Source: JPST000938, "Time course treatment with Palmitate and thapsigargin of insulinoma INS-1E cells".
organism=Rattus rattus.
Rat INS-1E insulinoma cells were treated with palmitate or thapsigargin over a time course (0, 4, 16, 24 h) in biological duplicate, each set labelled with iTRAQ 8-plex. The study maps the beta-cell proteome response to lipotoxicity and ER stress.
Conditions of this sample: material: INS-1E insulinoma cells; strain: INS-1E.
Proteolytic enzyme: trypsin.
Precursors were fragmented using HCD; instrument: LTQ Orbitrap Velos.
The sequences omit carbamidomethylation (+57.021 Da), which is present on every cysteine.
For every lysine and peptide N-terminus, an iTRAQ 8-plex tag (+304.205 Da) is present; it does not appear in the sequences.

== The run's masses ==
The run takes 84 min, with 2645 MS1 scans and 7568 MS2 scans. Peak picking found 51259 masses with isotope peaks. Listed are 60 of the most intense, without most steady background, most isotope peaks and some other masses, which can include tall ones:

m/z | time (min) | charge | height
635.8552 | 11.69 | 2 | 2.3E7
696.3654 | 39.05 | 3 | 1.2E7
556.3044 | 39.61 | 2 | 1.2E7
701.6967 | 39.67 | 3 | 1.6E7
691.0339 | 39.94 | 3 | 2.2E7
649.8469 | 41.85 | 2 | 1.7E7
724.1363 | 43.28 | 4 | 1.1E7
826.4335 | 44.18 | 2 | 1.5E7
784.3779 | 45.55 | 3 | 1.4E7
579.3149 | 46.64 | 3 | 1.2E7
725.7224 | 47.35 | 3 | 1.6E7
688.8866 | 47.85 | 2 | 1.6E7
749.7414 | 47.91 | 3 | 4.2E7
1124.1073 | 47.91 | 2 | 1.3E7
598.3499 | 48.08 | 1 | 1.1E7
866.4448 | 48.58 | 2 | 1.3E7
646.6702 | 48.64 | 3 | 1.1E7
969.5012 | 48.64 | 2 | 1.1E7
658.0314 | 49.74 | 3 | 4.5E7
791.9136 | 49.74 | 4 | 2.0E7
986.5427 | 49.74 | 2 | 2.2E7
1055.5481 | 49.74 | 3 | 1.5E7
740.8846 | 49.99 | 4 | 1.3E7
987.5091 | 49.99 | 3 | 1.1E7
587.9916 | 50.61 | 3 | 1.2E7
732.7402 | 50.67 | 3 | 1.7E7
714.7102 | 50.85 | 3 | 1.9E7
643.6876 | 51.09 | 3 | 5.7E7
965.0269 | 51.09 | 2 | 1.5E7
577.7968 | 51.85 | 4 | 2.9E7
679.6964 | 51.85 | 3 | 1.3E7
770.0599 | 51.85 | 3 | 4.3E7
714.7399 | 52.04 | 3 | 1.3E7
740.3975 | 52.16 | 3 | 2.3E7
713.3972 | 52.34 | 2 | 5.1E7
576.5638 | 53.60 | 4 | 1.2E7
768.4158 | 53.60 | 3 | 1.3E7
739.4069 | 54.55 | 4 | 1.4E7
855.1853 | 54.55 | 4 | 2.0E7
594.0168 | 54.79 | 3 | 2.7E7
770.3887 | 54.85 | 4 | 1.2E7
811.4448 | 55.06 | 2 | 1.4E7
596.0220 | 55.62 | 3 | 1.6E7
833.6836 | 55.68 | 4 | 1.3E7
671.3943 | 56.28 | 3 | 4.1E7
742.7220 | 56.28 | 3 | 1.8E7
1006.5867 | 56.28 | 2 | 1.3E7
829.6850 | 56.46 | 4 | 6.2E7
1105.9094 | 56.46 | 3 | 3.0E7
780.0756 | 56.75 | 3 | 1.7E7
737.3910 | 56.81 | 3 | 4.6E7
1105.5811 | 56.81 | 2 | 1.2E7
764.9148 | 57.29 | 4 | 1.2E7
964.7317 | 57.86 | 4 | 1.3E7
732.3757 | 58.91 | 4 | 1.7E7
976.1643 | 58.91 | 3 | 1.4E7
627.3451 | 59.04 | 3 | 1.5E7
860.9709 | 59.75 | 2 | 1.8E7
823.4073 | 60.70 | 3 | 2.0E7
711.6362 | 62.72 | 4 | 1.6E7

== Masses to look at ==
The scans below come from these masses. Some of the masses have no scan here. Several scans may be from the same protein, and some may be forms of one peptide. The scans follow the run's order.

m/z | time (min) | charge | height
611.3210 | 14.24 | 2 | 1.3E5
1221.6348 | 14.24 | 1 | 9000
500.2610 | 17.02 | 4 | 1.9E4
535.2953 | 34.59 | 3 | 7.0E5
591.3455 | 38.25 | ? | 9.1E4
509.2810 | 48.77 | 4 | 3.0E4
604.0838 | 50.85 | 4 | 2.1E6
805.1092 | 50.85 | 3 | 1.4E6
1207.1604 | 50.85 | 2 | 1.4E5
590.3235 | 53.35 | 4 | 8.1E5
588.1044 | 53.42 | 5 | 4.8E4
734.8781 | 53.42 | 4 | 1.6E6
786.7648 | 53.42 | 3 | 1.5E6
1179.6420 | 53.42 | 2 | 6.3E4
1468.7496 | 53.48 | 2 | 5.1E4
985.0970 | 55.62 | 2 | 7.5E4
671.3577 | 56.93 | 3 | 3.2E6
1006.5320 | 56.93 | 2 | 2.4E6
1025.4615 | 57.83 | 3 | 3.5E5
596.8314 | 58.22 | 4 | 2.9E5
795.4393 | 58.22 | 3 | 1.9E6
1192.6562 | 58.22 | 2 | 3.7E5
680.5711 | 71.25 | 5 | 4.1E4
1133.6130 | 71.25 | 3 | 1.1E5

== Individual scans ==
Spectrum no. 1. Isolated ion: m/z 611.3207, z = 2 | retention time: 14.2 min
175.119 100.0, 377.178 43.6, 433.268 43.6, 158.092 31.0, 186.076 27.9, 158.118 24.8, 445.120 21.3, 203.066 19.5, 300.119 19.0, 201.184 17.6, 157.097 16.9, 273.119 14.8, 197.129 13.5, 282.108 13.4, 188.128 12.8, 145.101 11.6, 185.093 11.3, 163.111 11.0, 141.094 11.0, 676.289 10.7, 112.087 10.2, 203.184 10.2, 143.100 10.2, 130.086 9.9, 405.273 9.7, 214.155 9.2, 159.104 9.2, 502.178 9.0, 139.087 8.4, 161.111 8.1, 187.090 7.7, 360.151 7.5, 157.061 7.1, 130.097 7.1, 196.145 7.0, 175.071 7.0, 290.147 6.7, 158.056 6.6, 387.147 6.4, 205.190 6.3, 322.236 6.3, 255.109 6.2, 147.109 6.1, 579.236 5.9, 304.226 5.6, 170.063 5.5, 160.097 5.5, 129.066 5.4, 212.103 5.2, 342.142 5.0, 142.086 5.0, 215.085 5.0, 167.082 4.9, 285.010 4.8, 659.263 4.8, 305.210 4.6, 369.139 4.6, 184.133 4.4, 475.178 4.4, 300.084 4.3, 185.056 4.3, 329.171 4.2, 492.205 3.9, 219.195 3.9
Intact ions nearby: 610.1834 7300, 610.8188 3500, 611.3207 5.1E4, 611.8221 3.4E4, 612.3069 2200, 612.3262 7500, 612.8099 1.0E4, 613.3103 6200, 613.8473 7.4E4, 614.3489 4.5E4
Fragment annotation:
y1	175.119
y3	377.178
b1	433.268
y1-NH3	158.092
PSD internal	300.119
y2-NH3	273.119
PSD-H2O internal	282.108
y6	676.289
imm R-NH3	112.087
a1	405.273
PSDSD internal	502.178
y3-NH3	360.151
y2	290.147
PSDS internal	387.147
y5	579.236
y6-NH3	659.263
whole tag	305.210
y4-NH3	475.178
y4	492.205
Peptide call: QIPSDSDR [0.95]
From: LYR motif-containing protein 2 (Lyrm2, B2GV91, Rattus norvegicus)

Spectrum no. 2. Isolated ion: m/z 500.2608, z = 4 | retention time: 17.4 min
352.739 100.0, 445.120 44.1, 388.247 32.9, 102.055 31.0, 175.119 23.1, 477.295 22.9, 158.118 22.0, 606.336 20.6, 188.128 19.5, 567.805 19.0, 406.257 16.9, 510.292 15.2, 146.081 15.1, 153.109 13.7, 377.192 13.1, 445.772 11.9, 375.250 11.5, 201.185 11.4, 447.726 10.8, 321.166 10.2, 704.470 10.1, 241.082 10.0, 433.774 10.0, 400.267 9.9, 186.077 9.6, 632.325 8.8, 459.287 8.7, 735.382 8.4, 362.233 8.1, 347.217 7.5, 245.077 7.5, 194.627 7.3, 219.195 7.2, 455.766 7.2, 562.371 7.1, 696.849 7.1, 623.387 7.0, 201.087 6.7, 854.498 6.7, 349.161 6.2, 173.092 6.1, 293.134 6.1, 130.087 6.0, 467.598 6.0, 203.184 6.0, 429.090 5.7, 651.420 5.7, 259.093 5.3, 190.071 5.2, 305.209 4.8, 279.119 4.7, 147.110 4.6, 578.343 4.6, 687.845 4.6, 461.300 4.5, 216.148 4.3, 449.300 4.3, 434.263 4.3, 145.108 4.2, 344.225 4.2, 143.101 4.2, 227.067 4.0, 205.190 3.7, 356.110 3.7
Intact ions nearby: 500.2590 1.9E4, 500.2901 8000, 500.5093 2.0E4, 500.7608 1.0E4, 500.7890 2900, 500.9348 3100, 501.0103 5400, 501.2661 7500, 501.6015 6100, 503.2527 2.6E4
Fragment annotation:
y3++	352.739
imm E	102.055
y1	175.119
b2	477.295
b3	606.336
y7++	567.805
b1	406.257
y6++	510.292
y5++	445.772
y3	704.470
y8++	632.325
b2-H2O	459.287
b4	735.382
y9++	696.849
whole tag	305.209
a3	578.343
y9-H2O++	687.845
a2	449.300
y3-NH3++	344.225
Peptide call: TAEEEDEADPKR [0.99]
From: Parathymosin (Ptms, P04550, Rattus norvegicus)

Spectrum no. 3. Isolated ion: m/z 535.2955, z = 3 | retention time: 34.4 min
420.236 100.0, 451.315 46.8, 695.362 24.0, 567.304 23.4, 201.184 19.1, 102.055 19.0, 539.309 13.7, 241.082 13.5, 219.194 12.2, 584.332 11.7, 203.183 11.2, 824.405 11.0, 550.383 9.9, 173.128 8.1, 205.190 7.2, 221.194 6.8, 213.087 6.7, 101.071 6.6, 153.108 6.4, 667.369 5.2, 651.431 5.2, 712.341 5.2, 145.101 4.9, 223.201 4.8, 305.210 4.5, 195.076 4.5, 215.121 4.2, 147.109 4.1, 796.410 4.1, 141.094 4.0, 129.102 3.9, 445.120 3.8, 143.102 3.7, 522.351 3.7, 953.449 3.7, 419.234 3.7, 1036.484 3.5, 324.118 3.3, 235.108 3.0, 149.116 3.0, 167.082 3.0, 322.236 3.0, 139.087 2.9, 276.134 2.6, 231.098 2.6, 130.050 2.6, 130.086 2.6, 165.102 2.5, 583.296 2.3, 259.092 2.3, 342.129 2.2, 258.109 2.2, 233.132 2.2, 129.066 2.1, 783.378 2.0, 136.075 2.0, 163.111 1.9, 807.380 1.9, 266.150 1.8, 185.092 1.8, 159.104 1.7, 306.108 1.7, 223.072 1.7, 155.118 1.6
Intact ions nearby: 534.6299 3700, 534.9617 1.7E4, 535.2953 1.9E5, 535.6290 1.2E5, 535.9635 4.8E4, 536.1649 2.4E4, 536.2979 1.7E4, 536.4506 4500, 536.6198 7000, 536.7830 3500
Fragment annotation:
b1	420.236
y1	451.315
b3	695.362
b2	567.304
imm E	102.055
a2	539.309
EE-H2O internal	241.082
b4	824.405
y2	550.383
ET-H2O internal	213.087
imm Q	101.071
a3	667.369
y3	651.431
whole tag	305.210
a4	796.410
b5	953.449
b6-H2O	1036.484
FQ internal	276.134
ET internal	231.098
EE internal	259.092
QE internal	258.109
b4-NH3	807.380
Peptide call: DFQEETVK [0.99]
From: La ribonucleoprotein 1, translational regulator (Larp1, A0A8I6GJC3, Rattus norvegicus)

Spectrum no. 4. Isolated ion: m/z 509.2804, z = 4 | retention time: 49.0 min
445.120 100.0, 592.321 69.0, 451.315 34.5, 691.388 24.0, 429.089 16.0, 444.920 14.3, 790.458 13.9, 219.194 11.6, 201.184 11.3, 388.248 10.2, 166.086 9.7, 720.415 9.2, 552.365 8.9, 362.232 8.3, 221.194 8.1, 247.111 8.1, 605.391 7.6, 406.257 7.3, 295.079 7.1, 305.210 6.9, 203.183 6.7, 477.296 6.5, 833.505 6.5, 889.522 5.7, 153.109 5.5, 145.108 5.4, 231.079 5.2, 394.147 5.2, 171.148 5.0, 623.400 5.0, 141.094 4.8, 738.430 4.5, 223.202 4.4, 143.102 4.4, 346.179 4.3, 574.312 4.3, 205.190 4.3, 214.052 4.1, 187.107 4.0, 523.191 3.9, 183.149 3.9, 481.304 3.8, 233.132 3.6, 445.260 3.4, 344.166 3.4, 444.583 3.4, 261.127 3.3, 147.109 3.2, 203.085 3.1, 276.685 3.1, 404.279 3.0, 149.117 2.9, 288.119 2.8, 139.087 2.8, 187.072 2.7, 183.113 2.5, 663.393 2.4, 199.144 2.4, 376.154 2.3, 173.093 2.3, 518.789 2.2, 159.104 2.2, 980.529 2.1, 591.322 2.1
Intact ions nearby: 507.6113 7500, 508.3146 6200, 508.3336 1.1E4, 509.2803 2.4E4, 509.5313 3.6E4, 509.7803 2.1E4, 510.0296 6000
Fragment annotation:
b3	592.321
y1	451.315
b4	691.388
b5	790.458
y4-H2O	720.415
y2	552.365
y3-H2O	605.391
b1	406.257
whole tag	305.210
b2	477.296
y5-H2O	833.505
b6	889.522
VM(ox)M(ox) internal	394.147
y3	623.400
y4	738.430
VVM(ox) internal	346.179
b3-H2O	574.312
M(ox)M(ox)LD internal	523.191
y2++	276.685
DAT internal	288.119
a4	663.393
M(ox)LD internal	376.154
y6-H2O	980.529
Peptide call: TADVVVM(ox)M(ox)LDATK [0.99]
From: Developmentally-regulated GTP-binding protein 2 (Drg2, A6HF46, Rattus norvegicus)

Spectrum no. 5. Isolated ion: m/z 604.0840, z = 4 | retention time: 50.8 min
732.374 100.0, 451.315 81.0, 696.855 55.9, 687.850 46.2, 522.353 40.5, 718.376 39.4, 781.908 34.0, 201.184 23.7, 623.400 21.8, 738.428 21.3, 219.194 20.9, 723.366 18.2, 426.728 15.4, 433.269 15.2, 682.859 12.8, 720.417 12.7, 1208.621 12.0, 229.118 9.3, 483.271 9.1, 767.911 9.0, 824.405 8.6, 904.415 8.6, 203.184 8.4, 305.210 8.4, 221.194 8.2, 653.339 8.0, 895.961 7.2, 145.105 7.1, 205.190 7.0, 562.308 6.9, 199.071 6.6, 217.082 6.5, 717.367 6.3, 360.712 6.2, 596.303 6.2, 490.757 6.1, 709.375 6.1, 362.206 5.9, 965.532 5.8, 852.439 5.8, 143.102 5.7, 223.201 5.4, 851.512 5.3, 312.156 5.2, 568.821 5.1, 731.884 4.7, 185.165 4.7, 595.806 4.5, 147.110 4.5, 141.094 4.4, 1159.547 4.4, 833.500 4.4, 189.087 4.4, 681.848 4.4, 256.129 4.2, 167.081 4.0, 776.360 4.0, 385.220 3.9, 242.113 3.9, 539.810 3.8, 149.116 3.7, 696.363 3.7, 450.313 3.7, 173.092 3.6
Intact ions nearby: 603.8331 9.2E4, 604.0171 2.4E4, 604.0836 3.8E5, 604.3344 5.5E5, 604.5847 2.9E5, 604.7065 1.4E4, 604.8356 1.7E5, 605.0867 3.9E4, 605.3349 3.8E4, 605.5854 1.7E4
Fragment annotation:
b10++	732.374
y1	451.315
b9++	696.855
b9-H2O++	687.850
y2	522.353
b11++	781.908
y3	623.400
y4	738.428
b10-H2O++	723.366
b1	433.269
y4-H2O	720.417
b7	1208.621
LD internal	229.118
b4	824.405
whole tag	305.210
b8++	653.339
b13++	895.961
b2	562.308
DT-H2O internal	199.071
DT internal	217.082
y4-H2O++	360.712
b7-NH3++	596.303
b5++	490.757
b3	709.375
y5	851.512
b7-H2O++	595.806
y5-H2O	833.500
DT-CO internal	189.087
PSA internal	256.129
DRL internal	385.220
TA internal	173.092
Peptide call: QEFDRLDPSAVLDTAK [0.99]
From: Leucine-rich PPR motif-containing protein, mitochondrial (Lrpprc, Q5SGE0, Rattus norvegicus)

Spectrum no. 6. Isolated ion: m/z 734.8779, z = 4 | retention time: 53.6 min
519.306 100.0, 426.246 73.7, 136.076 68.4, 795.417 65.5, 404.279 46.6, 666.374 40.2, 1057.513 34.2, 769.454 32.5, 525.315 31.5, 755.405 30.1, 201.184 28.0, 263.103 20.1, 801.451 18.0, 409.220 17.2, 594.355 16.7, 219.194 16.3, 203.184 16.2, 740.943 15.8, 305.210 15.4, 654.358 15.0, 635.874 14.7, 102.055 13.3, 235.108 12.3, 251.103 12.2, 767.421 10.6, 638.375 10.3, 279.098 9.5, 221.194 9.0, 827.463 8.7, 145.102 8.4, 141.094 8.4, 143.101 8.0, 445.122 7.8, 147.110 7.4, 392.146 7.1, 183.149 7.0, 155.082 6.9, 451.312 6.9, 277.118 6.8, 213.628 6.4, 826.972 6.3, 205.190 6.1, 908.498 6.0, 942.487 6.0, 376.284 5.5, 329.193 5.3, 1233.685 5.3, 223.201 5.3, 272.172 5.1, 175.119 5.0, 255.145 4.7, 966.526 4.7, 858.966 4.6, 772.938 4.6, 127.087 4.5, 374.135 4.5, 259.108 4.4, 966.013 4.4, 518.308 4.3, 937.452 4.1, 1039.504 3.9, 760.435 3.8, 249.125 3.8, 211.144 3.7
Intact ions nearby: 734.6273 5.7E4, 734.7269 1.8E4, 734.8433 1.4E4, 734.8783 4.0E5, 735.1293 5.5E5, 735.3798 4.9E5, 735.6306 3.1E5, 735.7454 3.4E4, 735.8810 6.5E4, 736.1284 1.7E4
Fragment annotation:
b2	519.306
y4	426.246
imm Y	136.076
b4	795.417
b1	404.279
b3	666.374
b6	1057.513
y12-CH4SO++	769.454
y5	525.315
y7	755.405
DF internal	263.103
y12++	801.451
y4-NH3	409.220
y8++	594.355
y11-CH4SO++	740.943
whole tag	305.210
y6	654.358
imm E	102.055
DF-CO internal	235.108
DY-CO internal	251.103
a4	767.421
a3	638.375
DY internal	279.098
y13-CH4SO++ isotope	827.463
DFE internal	392.146
PL-CO internal	183.149
GP internal	155.082
FE internal	277.118
y4++	213.628
y13-CH4SO++	826.972
b5	942.487
a1	376.284
y3	329.193
y2	272.172
y1	175.119
y2-NH3	255.145
y13++	858.966
y11++	772.938
GP-CO internal	127.087
DFE-H2O internal	374.135
FE-H2O internal	259.108
b6-H2O	1039.504
FE-CO internal	249.125
PL internal	211.144
Peptide call: VDFEFDYDGPLM(ox)KTEVPGPR [0.99]
From: 4-aminobutyrate aminotransferase, mitochondrial (Abat, P50554, Rattus norvegicus)

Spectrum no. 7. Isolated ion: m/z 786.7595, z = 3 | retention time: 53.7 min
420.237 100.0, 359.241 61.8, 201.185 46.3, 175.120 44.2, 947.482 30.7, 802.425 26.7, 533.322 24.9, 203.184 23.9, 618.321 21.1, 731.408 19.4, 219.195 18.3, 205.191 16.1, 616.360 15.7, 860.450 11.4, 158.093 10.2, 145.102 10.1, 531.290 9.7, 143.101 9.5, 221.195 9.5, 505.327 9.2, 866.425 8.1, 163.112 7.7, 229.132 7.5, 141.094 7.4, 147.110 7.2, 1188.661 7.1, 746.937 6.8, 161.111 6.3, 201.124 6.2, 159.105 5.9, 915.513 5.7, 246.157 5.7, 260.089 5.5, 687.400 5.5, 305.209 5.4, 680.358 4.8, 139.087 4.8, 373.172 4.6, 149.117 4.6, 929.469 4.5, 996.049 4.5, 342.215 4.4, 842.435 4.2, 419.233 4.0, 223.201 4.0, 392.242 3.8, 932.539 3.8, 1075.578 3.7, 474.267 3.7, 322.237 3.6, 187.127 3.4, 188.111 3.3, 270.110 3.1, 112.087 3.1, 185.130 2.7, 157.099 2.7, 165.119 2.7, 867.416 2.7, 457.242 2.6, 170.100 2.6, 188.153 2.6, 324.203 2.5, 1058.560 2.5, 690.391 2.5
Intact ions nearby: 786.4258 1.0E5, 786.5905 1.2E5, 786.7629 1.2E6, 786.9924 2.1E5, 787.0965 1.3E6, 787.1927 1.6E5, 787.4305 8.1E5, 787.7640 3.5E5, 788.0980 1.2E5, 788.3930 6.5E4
Fragment annotation:
b1	420.237
y3	359.241
y1	175.120
y9	947.482
b5-CH4SO	802.425
b2	533.322
y6	618.321
y7	731.408
b3-CH4SO	616.360
y8	860.450
y1-NH3	158.093
y5	531.290
a2	505.327
b5	866.425
y2-NH3	229.132
y11++	746.937
IS internal	201.124
b6-CH4SO	915.513
y2	246.157
SGD internal	260.089
b4-CH4SO	687.400
whole tag	305.209
b3	680.358
ISGD internal	373.172
y9-H2O	929.469
y3-NH3	342.215
y8-H2O	842.435
a1	392.242
y4	474.267
imm R-NH3	112.087
LA internal	185.130
b5 isotope	867.416
y4-NH3	457.242
y10++	690.391
Peptide call: DLM(ox)ADLKSEISGDLAR [0.99]
From: Annexin A6 (Anxa6, P48037, Rattus norvegicus)

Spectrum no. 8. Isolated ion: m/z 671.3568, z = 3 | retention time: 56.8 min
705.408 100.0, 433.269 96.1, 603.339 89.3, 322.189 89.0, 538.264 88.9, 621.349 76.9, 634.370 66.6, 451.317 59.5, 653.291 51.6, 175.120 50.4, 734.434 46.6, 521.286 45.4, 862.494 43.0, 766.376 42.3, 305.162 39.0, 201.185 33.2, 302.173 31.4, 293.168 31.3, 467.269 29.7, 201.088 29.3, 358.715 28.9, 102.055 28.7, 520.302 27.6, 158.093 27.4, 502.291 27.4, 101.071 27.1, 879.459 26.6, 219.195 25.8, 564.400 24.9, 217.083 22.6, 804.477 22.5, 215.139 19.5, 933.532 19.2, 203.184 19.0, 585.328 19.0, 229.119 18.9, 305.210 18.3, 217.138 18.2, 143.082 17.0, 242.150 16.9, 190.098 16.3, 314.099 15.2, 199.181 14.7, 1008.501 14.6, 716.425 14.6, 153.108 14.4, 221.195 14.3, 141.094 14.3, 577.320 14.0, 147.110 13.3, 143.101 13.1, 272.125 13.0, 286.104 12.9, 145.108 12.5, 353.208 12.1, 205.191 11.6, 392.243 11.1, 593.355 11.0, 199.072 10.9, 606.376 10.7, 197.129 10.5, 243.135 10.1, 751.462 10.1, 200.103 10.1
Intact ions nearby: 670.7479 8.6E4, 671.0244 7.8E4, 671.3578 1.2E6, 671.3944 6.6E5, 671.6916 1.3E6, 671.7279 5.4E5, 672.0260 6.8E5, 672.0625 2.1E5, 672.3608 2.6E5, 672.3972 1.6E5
Fragment annotation:
b1	433.269
b3-H2O	603.339
y2	322.189
y4	538.264
b3	621.349
y5	653.291
y1	175.120
b4	734.434
b5	862.494
y6	766.376
y2-NH3	305.162
STL internal	302.173
AE internal	201.088
imm E	102.055
b2	520.302
y1-NH3	158.093
b2-H2O	502.291
imm Q	101.071
y7	879.459
SE internal	217.083
TL internal	215.139
b6	933.532
ID internal	229.119
whole tag	305.210
AA internal	143.082
LQ internal	242.150
y8	1008.501
b4-H2O	716.425
AAE internal	272.125
a3	593.355
SE-H2O internal	199.072
TL-H2O internal	197.129
EL internal	243.135
QA internal	200.103
Peptide call: QSTLQAAELIDSEFR [0.99]
From: B-TFIID TATA-box binding protein associated factor 1 (Btaf1, F1LW16, Rattus norvegicus)

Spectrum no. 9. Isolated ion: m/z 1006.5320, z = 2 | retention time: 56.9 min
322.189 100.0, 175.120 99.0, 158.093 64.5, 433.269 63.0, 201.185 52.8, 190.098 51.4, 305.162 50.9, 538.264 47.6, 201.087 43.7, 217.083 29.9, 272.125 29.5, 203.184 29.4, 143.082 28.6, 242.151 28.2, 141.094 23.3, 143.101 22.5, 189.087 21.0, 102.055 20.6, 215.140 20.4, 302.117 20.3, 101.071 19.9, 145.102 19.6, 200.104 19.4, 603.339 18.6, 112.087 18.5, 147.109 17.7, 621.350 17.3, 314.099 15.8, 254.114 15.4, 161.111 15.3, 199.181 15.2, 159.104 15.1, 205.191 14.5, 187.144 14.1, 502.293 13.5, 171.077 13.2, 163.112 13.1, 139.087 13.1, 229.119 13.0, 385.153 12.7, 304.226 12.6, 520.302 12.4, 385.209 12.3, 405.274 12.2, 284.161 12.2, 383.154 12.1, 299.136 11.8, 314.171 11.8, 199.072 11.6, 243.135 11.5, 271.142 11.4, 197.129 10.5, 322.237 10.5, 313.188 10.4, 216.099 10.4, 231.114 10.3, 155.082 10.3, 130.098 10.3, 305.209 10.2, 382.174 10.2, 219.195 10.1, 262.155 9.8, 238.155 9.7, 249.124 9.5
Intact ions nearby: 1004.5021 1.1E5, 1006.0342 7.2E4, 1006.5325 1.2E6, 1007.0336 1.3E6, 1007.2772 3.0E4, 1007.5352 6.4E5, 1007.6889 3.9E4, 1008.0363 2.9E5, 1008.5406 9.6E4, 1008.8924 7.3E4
The same neutral mass as scan 8, at another charge and at about the same time. Shared peaks include scan 8's b1, b2, b3, y1, y2 and y4.
Fragment annotation:
y2	322.189
y1	175.120
y1-NH3	158.093
b1	433.269
y2-NH3	305.162
y4	538.264
AAE internal	272.125
imm E	102.055
imm Q	101.071
b3-H2O	603.339
imm R-NH3	112.087
b3	621.350
AAE-H2O internal	254.114
b2-H2O	502.293
b2	520.302
AAEL internal	385.209
a1	405.274
AEL internal	314.171
QAA internal	271.142
LQA internal	313.188
whole tag	305.209
Peptide call: QSTLQAAELIDSEFR [0.90]
From: B-TFIID TATA-box binding protein associated factor 1 (Btaf1, F1LW16, Rattus norvegicus)

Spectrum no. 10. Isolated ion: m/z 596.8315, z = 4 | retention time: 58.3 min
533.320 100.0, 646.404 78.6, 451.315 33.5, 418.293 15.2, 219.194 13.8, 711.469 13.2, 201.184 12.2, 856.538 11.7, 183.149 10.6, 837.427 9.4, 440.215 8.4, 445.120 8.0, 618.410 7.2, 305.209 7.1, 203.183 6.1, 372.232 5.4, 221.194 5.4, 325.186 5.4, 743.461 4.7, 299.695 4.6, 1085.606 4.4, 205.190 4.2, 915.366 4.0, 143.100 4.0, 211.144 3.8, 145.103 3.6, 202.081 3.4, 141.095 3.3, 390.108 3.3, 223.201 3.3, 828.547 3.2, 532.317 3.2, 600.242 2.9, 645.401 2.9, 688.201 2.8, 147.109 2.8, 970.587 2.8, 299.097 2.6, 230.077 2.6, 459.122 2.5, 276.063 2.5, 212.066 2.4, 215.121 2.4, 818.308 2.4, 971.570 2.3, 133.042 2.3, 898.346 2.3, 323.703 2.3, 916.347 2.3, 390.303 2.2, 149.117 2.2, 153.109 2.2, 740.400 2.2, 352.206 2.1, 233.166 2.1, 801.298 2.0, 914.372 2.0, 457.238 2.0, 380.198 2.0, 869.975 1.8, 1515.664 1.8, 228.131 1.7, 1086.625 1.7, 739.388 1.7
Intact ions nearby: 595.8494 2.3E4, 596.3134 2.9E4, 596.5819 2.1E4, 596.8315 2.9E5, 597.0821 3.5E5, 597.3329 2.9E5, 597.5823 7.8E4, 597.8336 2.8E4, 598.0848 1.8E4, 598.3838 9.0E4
Fragment annotation:
b2	533.320
b3	646.404
y1	451.315
b1	418.293
y3	711.469
b5	856.538
LP-CO internal	183.149
PIND internal	440.215
a3	618.410
whole tag	305.209
PIN internal	325.186
b4	743.461
y2++	299.695
b7	1085.606
LP internal	211.144
SN internal	202.081
NDC internal	390.108
a5	828.547
PINDC internal	600.242
b6	970.587
ND internal	230.077
DC internal	276.063
imm C(cam)	133.042
a1	390.303
IN internal	228.131
b7 isotope	1086.625
Peptide call: LDLPINDCSNNLLFK [0.99]
From: CTP synthase 2 (Ctps2, Q5U2N0, Rattus norvegicus)

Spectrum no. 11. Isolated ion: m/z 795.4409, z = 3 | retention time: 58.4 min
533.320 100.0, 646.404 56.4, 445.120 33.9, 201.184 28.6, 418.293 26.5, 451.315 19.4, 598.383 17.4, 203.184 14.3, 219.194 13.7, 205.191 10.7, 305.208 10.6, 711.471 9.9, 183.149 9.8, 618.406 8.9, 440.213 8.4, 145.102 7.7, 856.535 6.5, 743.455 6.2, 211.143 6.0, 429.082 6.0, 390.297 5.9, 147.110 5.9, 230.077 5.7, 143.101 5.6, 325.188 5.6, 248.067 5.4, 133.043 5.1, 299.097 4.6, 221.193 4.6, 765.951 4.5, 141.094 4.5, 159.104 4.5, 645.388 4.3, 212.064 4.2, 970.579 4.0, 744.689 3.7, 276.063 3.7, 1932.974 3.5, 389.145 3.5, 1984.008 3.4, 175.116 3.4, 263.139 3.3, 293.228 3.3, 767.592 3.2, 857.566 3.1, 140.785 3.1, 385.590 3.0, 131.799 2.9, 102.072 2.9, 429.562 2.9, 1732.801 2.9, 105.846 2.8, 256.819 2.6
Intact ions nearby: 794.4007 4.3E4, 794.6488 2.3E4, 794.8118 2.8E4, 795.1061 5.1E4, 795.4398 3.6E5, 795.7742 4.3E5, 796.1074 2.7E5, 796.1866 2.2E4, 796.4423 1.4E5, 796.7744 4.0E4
Same neutral mass as scan 10, at another charge and at about the same time. Recurring here: scan 10's b1, b2, b3, b4, b5, b6, y1 and y3.
Fragment annotation:
b2	533.320
b3	646.404
b1	418.293
y1	451.315
y2	598.383
whole tag	305.208
y3	711.471
LP-CO internal	183.149
a3	618.406
PIND internal	440.213
b5	856.535
b4	743.455
LP internal	211.143
a1	390.297
ND internal	230.077
PIN internal	325.188
CS internal	248.067
imm C(cam)	133.043
b6	970.579
DC internal	276.063
Peptide call: LDLPINDCSNNLLFK [0.99]
From: CTP synthase 2 (Ctps2, Q5U2N0, Rattus norvegicus)

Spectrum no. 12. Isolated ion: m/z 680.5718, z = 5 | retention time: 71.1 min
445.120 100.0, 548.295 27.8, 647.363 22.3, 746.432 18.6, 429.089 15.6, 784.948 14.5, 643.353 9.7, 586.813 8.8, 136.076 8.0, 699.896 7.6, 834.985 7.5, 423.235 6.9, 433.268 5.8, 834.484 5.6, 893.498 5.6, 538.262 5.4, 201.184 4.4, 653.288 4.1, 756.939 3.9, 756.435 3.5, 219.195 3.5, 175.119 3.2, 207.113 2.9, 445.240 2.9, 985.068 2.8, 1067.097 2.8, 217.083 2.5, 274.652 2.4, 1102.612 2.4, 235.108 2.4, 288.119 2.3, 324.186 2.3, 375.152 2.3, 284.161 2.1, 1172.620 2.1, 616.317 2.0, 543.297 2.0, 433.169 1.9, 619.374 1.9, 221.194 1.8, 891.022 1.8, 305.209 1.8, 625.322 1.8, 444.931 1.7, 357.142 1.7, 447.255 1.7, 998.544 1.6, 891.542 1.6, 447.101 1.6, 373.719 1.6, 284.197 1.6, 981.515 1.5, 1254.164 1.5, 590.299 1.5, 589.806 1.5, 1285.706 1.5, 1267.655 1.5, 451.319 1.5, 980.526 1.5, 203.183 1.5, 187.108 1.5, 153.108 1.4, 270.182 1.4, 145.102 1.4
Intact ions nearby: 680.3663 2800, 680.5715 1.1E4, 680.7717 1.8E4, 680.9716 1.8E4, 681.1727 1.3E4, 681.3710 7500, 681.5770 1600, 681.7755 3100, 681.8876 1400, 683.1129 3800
Fragment annotation:
b2	548.295
b3	647.363
b4	746.432
y11++	784.948
y8++	643.353
y7++	586.813
imm Y	136.076
y9++	699.896
y12++ isotope	834.985
y3	423.235
b1	433.268
y12++	834.484
b5	893.498
y4	538.262
y5	653.288
y10++ isotope	756.939
y10++	756.435
y1	175.119
FS-CO internal	207.113
y15++	985.068
SE internal	217.083
FS internal	235.108
SEA internal	288.119
SSEA internal	375.152
y7	1172.620
y6++	543.297
a3	619.374
y13++	891.022
whole tag	305.209
GLL internal	284.197
b6 isotope	981.515
y8	1285.706
b9	1267.655
b6	980.526
LVG internal	270.182
Peptide call: QDVVFSSEAYSTLVGLLLSKDDFTR [0.99]
From: Leucine-rich PPR motif-containing protein, mitochondrial (Lrpprc, Q5SGE0, Rattus norvegicus)

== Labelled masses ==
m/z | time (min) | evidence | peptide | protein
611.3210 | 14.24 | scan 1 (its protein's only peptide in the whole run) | QIPSDSDR | Lyrm2 (rests on one peptide)
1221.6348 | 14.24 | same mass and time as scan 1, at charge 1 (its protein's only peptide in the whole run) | QIPSDSDR | Lyrm2 (rests on one peptide)
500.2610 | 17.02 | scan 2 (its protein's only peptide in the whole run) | TAEEEDEADPKR | Ptms (rests on one peptide)
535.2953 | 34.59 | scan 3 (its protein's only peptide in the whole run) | DFQEETVK | Larp1 (rests on one peptide)
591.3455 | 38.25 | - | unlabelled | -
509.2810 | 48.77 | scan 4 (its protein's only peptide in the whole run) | TADVVVM(ox)M(ox)LDATK | Drg2 (rests on one peptide)
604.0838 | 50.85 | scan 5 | QEFDRLDPSAVLDTAK | Lrpprc
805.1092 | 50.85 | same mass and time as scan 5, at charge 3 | QEFDRLDPSAVLDTAK | Lrpprc
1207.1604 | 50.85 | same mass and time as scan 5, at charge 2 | QEFDRLDPSAVLDTAK | Lrpprc
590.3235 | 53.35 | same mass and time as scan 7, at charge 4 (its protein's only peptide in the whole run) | DLM(ox)ADLKSEISGDLAR | Anxa6 (rests on one peptide)
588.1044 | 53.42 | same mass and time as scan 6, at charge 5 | VDFEFDYDGPLM(ox)KTEVPGPR | Abat
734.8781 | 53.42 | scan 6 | VDFEFDYDGPLM(ox)KTEVPGPR | Abat
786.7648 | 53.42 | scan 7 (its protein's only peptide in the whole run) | DLM(ox)ADLKSEISGDLAR | Anxa6 (rests on one peptide)
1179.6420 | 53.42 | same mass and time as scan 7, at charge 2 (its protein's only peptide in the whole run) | DLM(ox)ADLKSEISGDLAR | Anxa6 (rests on one peptide)
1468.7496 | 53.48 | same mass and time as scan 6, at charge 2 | VDFEFDYDGPLM(ox)KTEVPGPR | Abat
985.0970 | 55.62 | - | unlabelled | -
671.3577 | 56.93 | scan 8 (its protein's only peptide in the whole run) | QSTLQAAELIDSEFR | Btaf1 (rests on one peptide)
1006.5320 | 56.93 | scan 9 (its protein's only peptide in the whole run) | QSTLQAAELIDSEFR | Btaf1 (rests on one peptide)
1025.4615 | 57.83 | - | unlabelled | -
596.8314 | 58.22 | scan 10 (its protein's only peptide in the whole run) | LDLPINDCSNNLLFK | Ctps2 (rests on one peptide)
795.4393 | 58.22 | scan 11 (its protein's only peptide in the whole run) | LDLPINDCSNNLLFK | Ctps2 (rests on one peptide)
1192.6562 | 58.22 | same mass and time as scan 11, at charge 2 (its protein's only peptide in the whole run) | LDLPINDCSNNLLFK | Ctps2 (rests on one peptide)
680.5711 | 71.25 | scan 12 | QDVVFSSEAYSTLVGLLLSKDDFTR | Lrpprc
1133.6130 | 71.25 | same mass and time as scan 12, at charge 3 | QDVVFSSEAYSTLVGLLLSKDDFTR | Lrpprc

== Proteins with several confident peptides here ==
- Scans 5 and 12: 2 peptides of Leucine-rich PPR motif-containing protein, mitochondrial (Lrpprc, Q5SGE0, Rattus norvegicus). These scans cover residues 734-749 and 1060-1084 of its 1392 residues.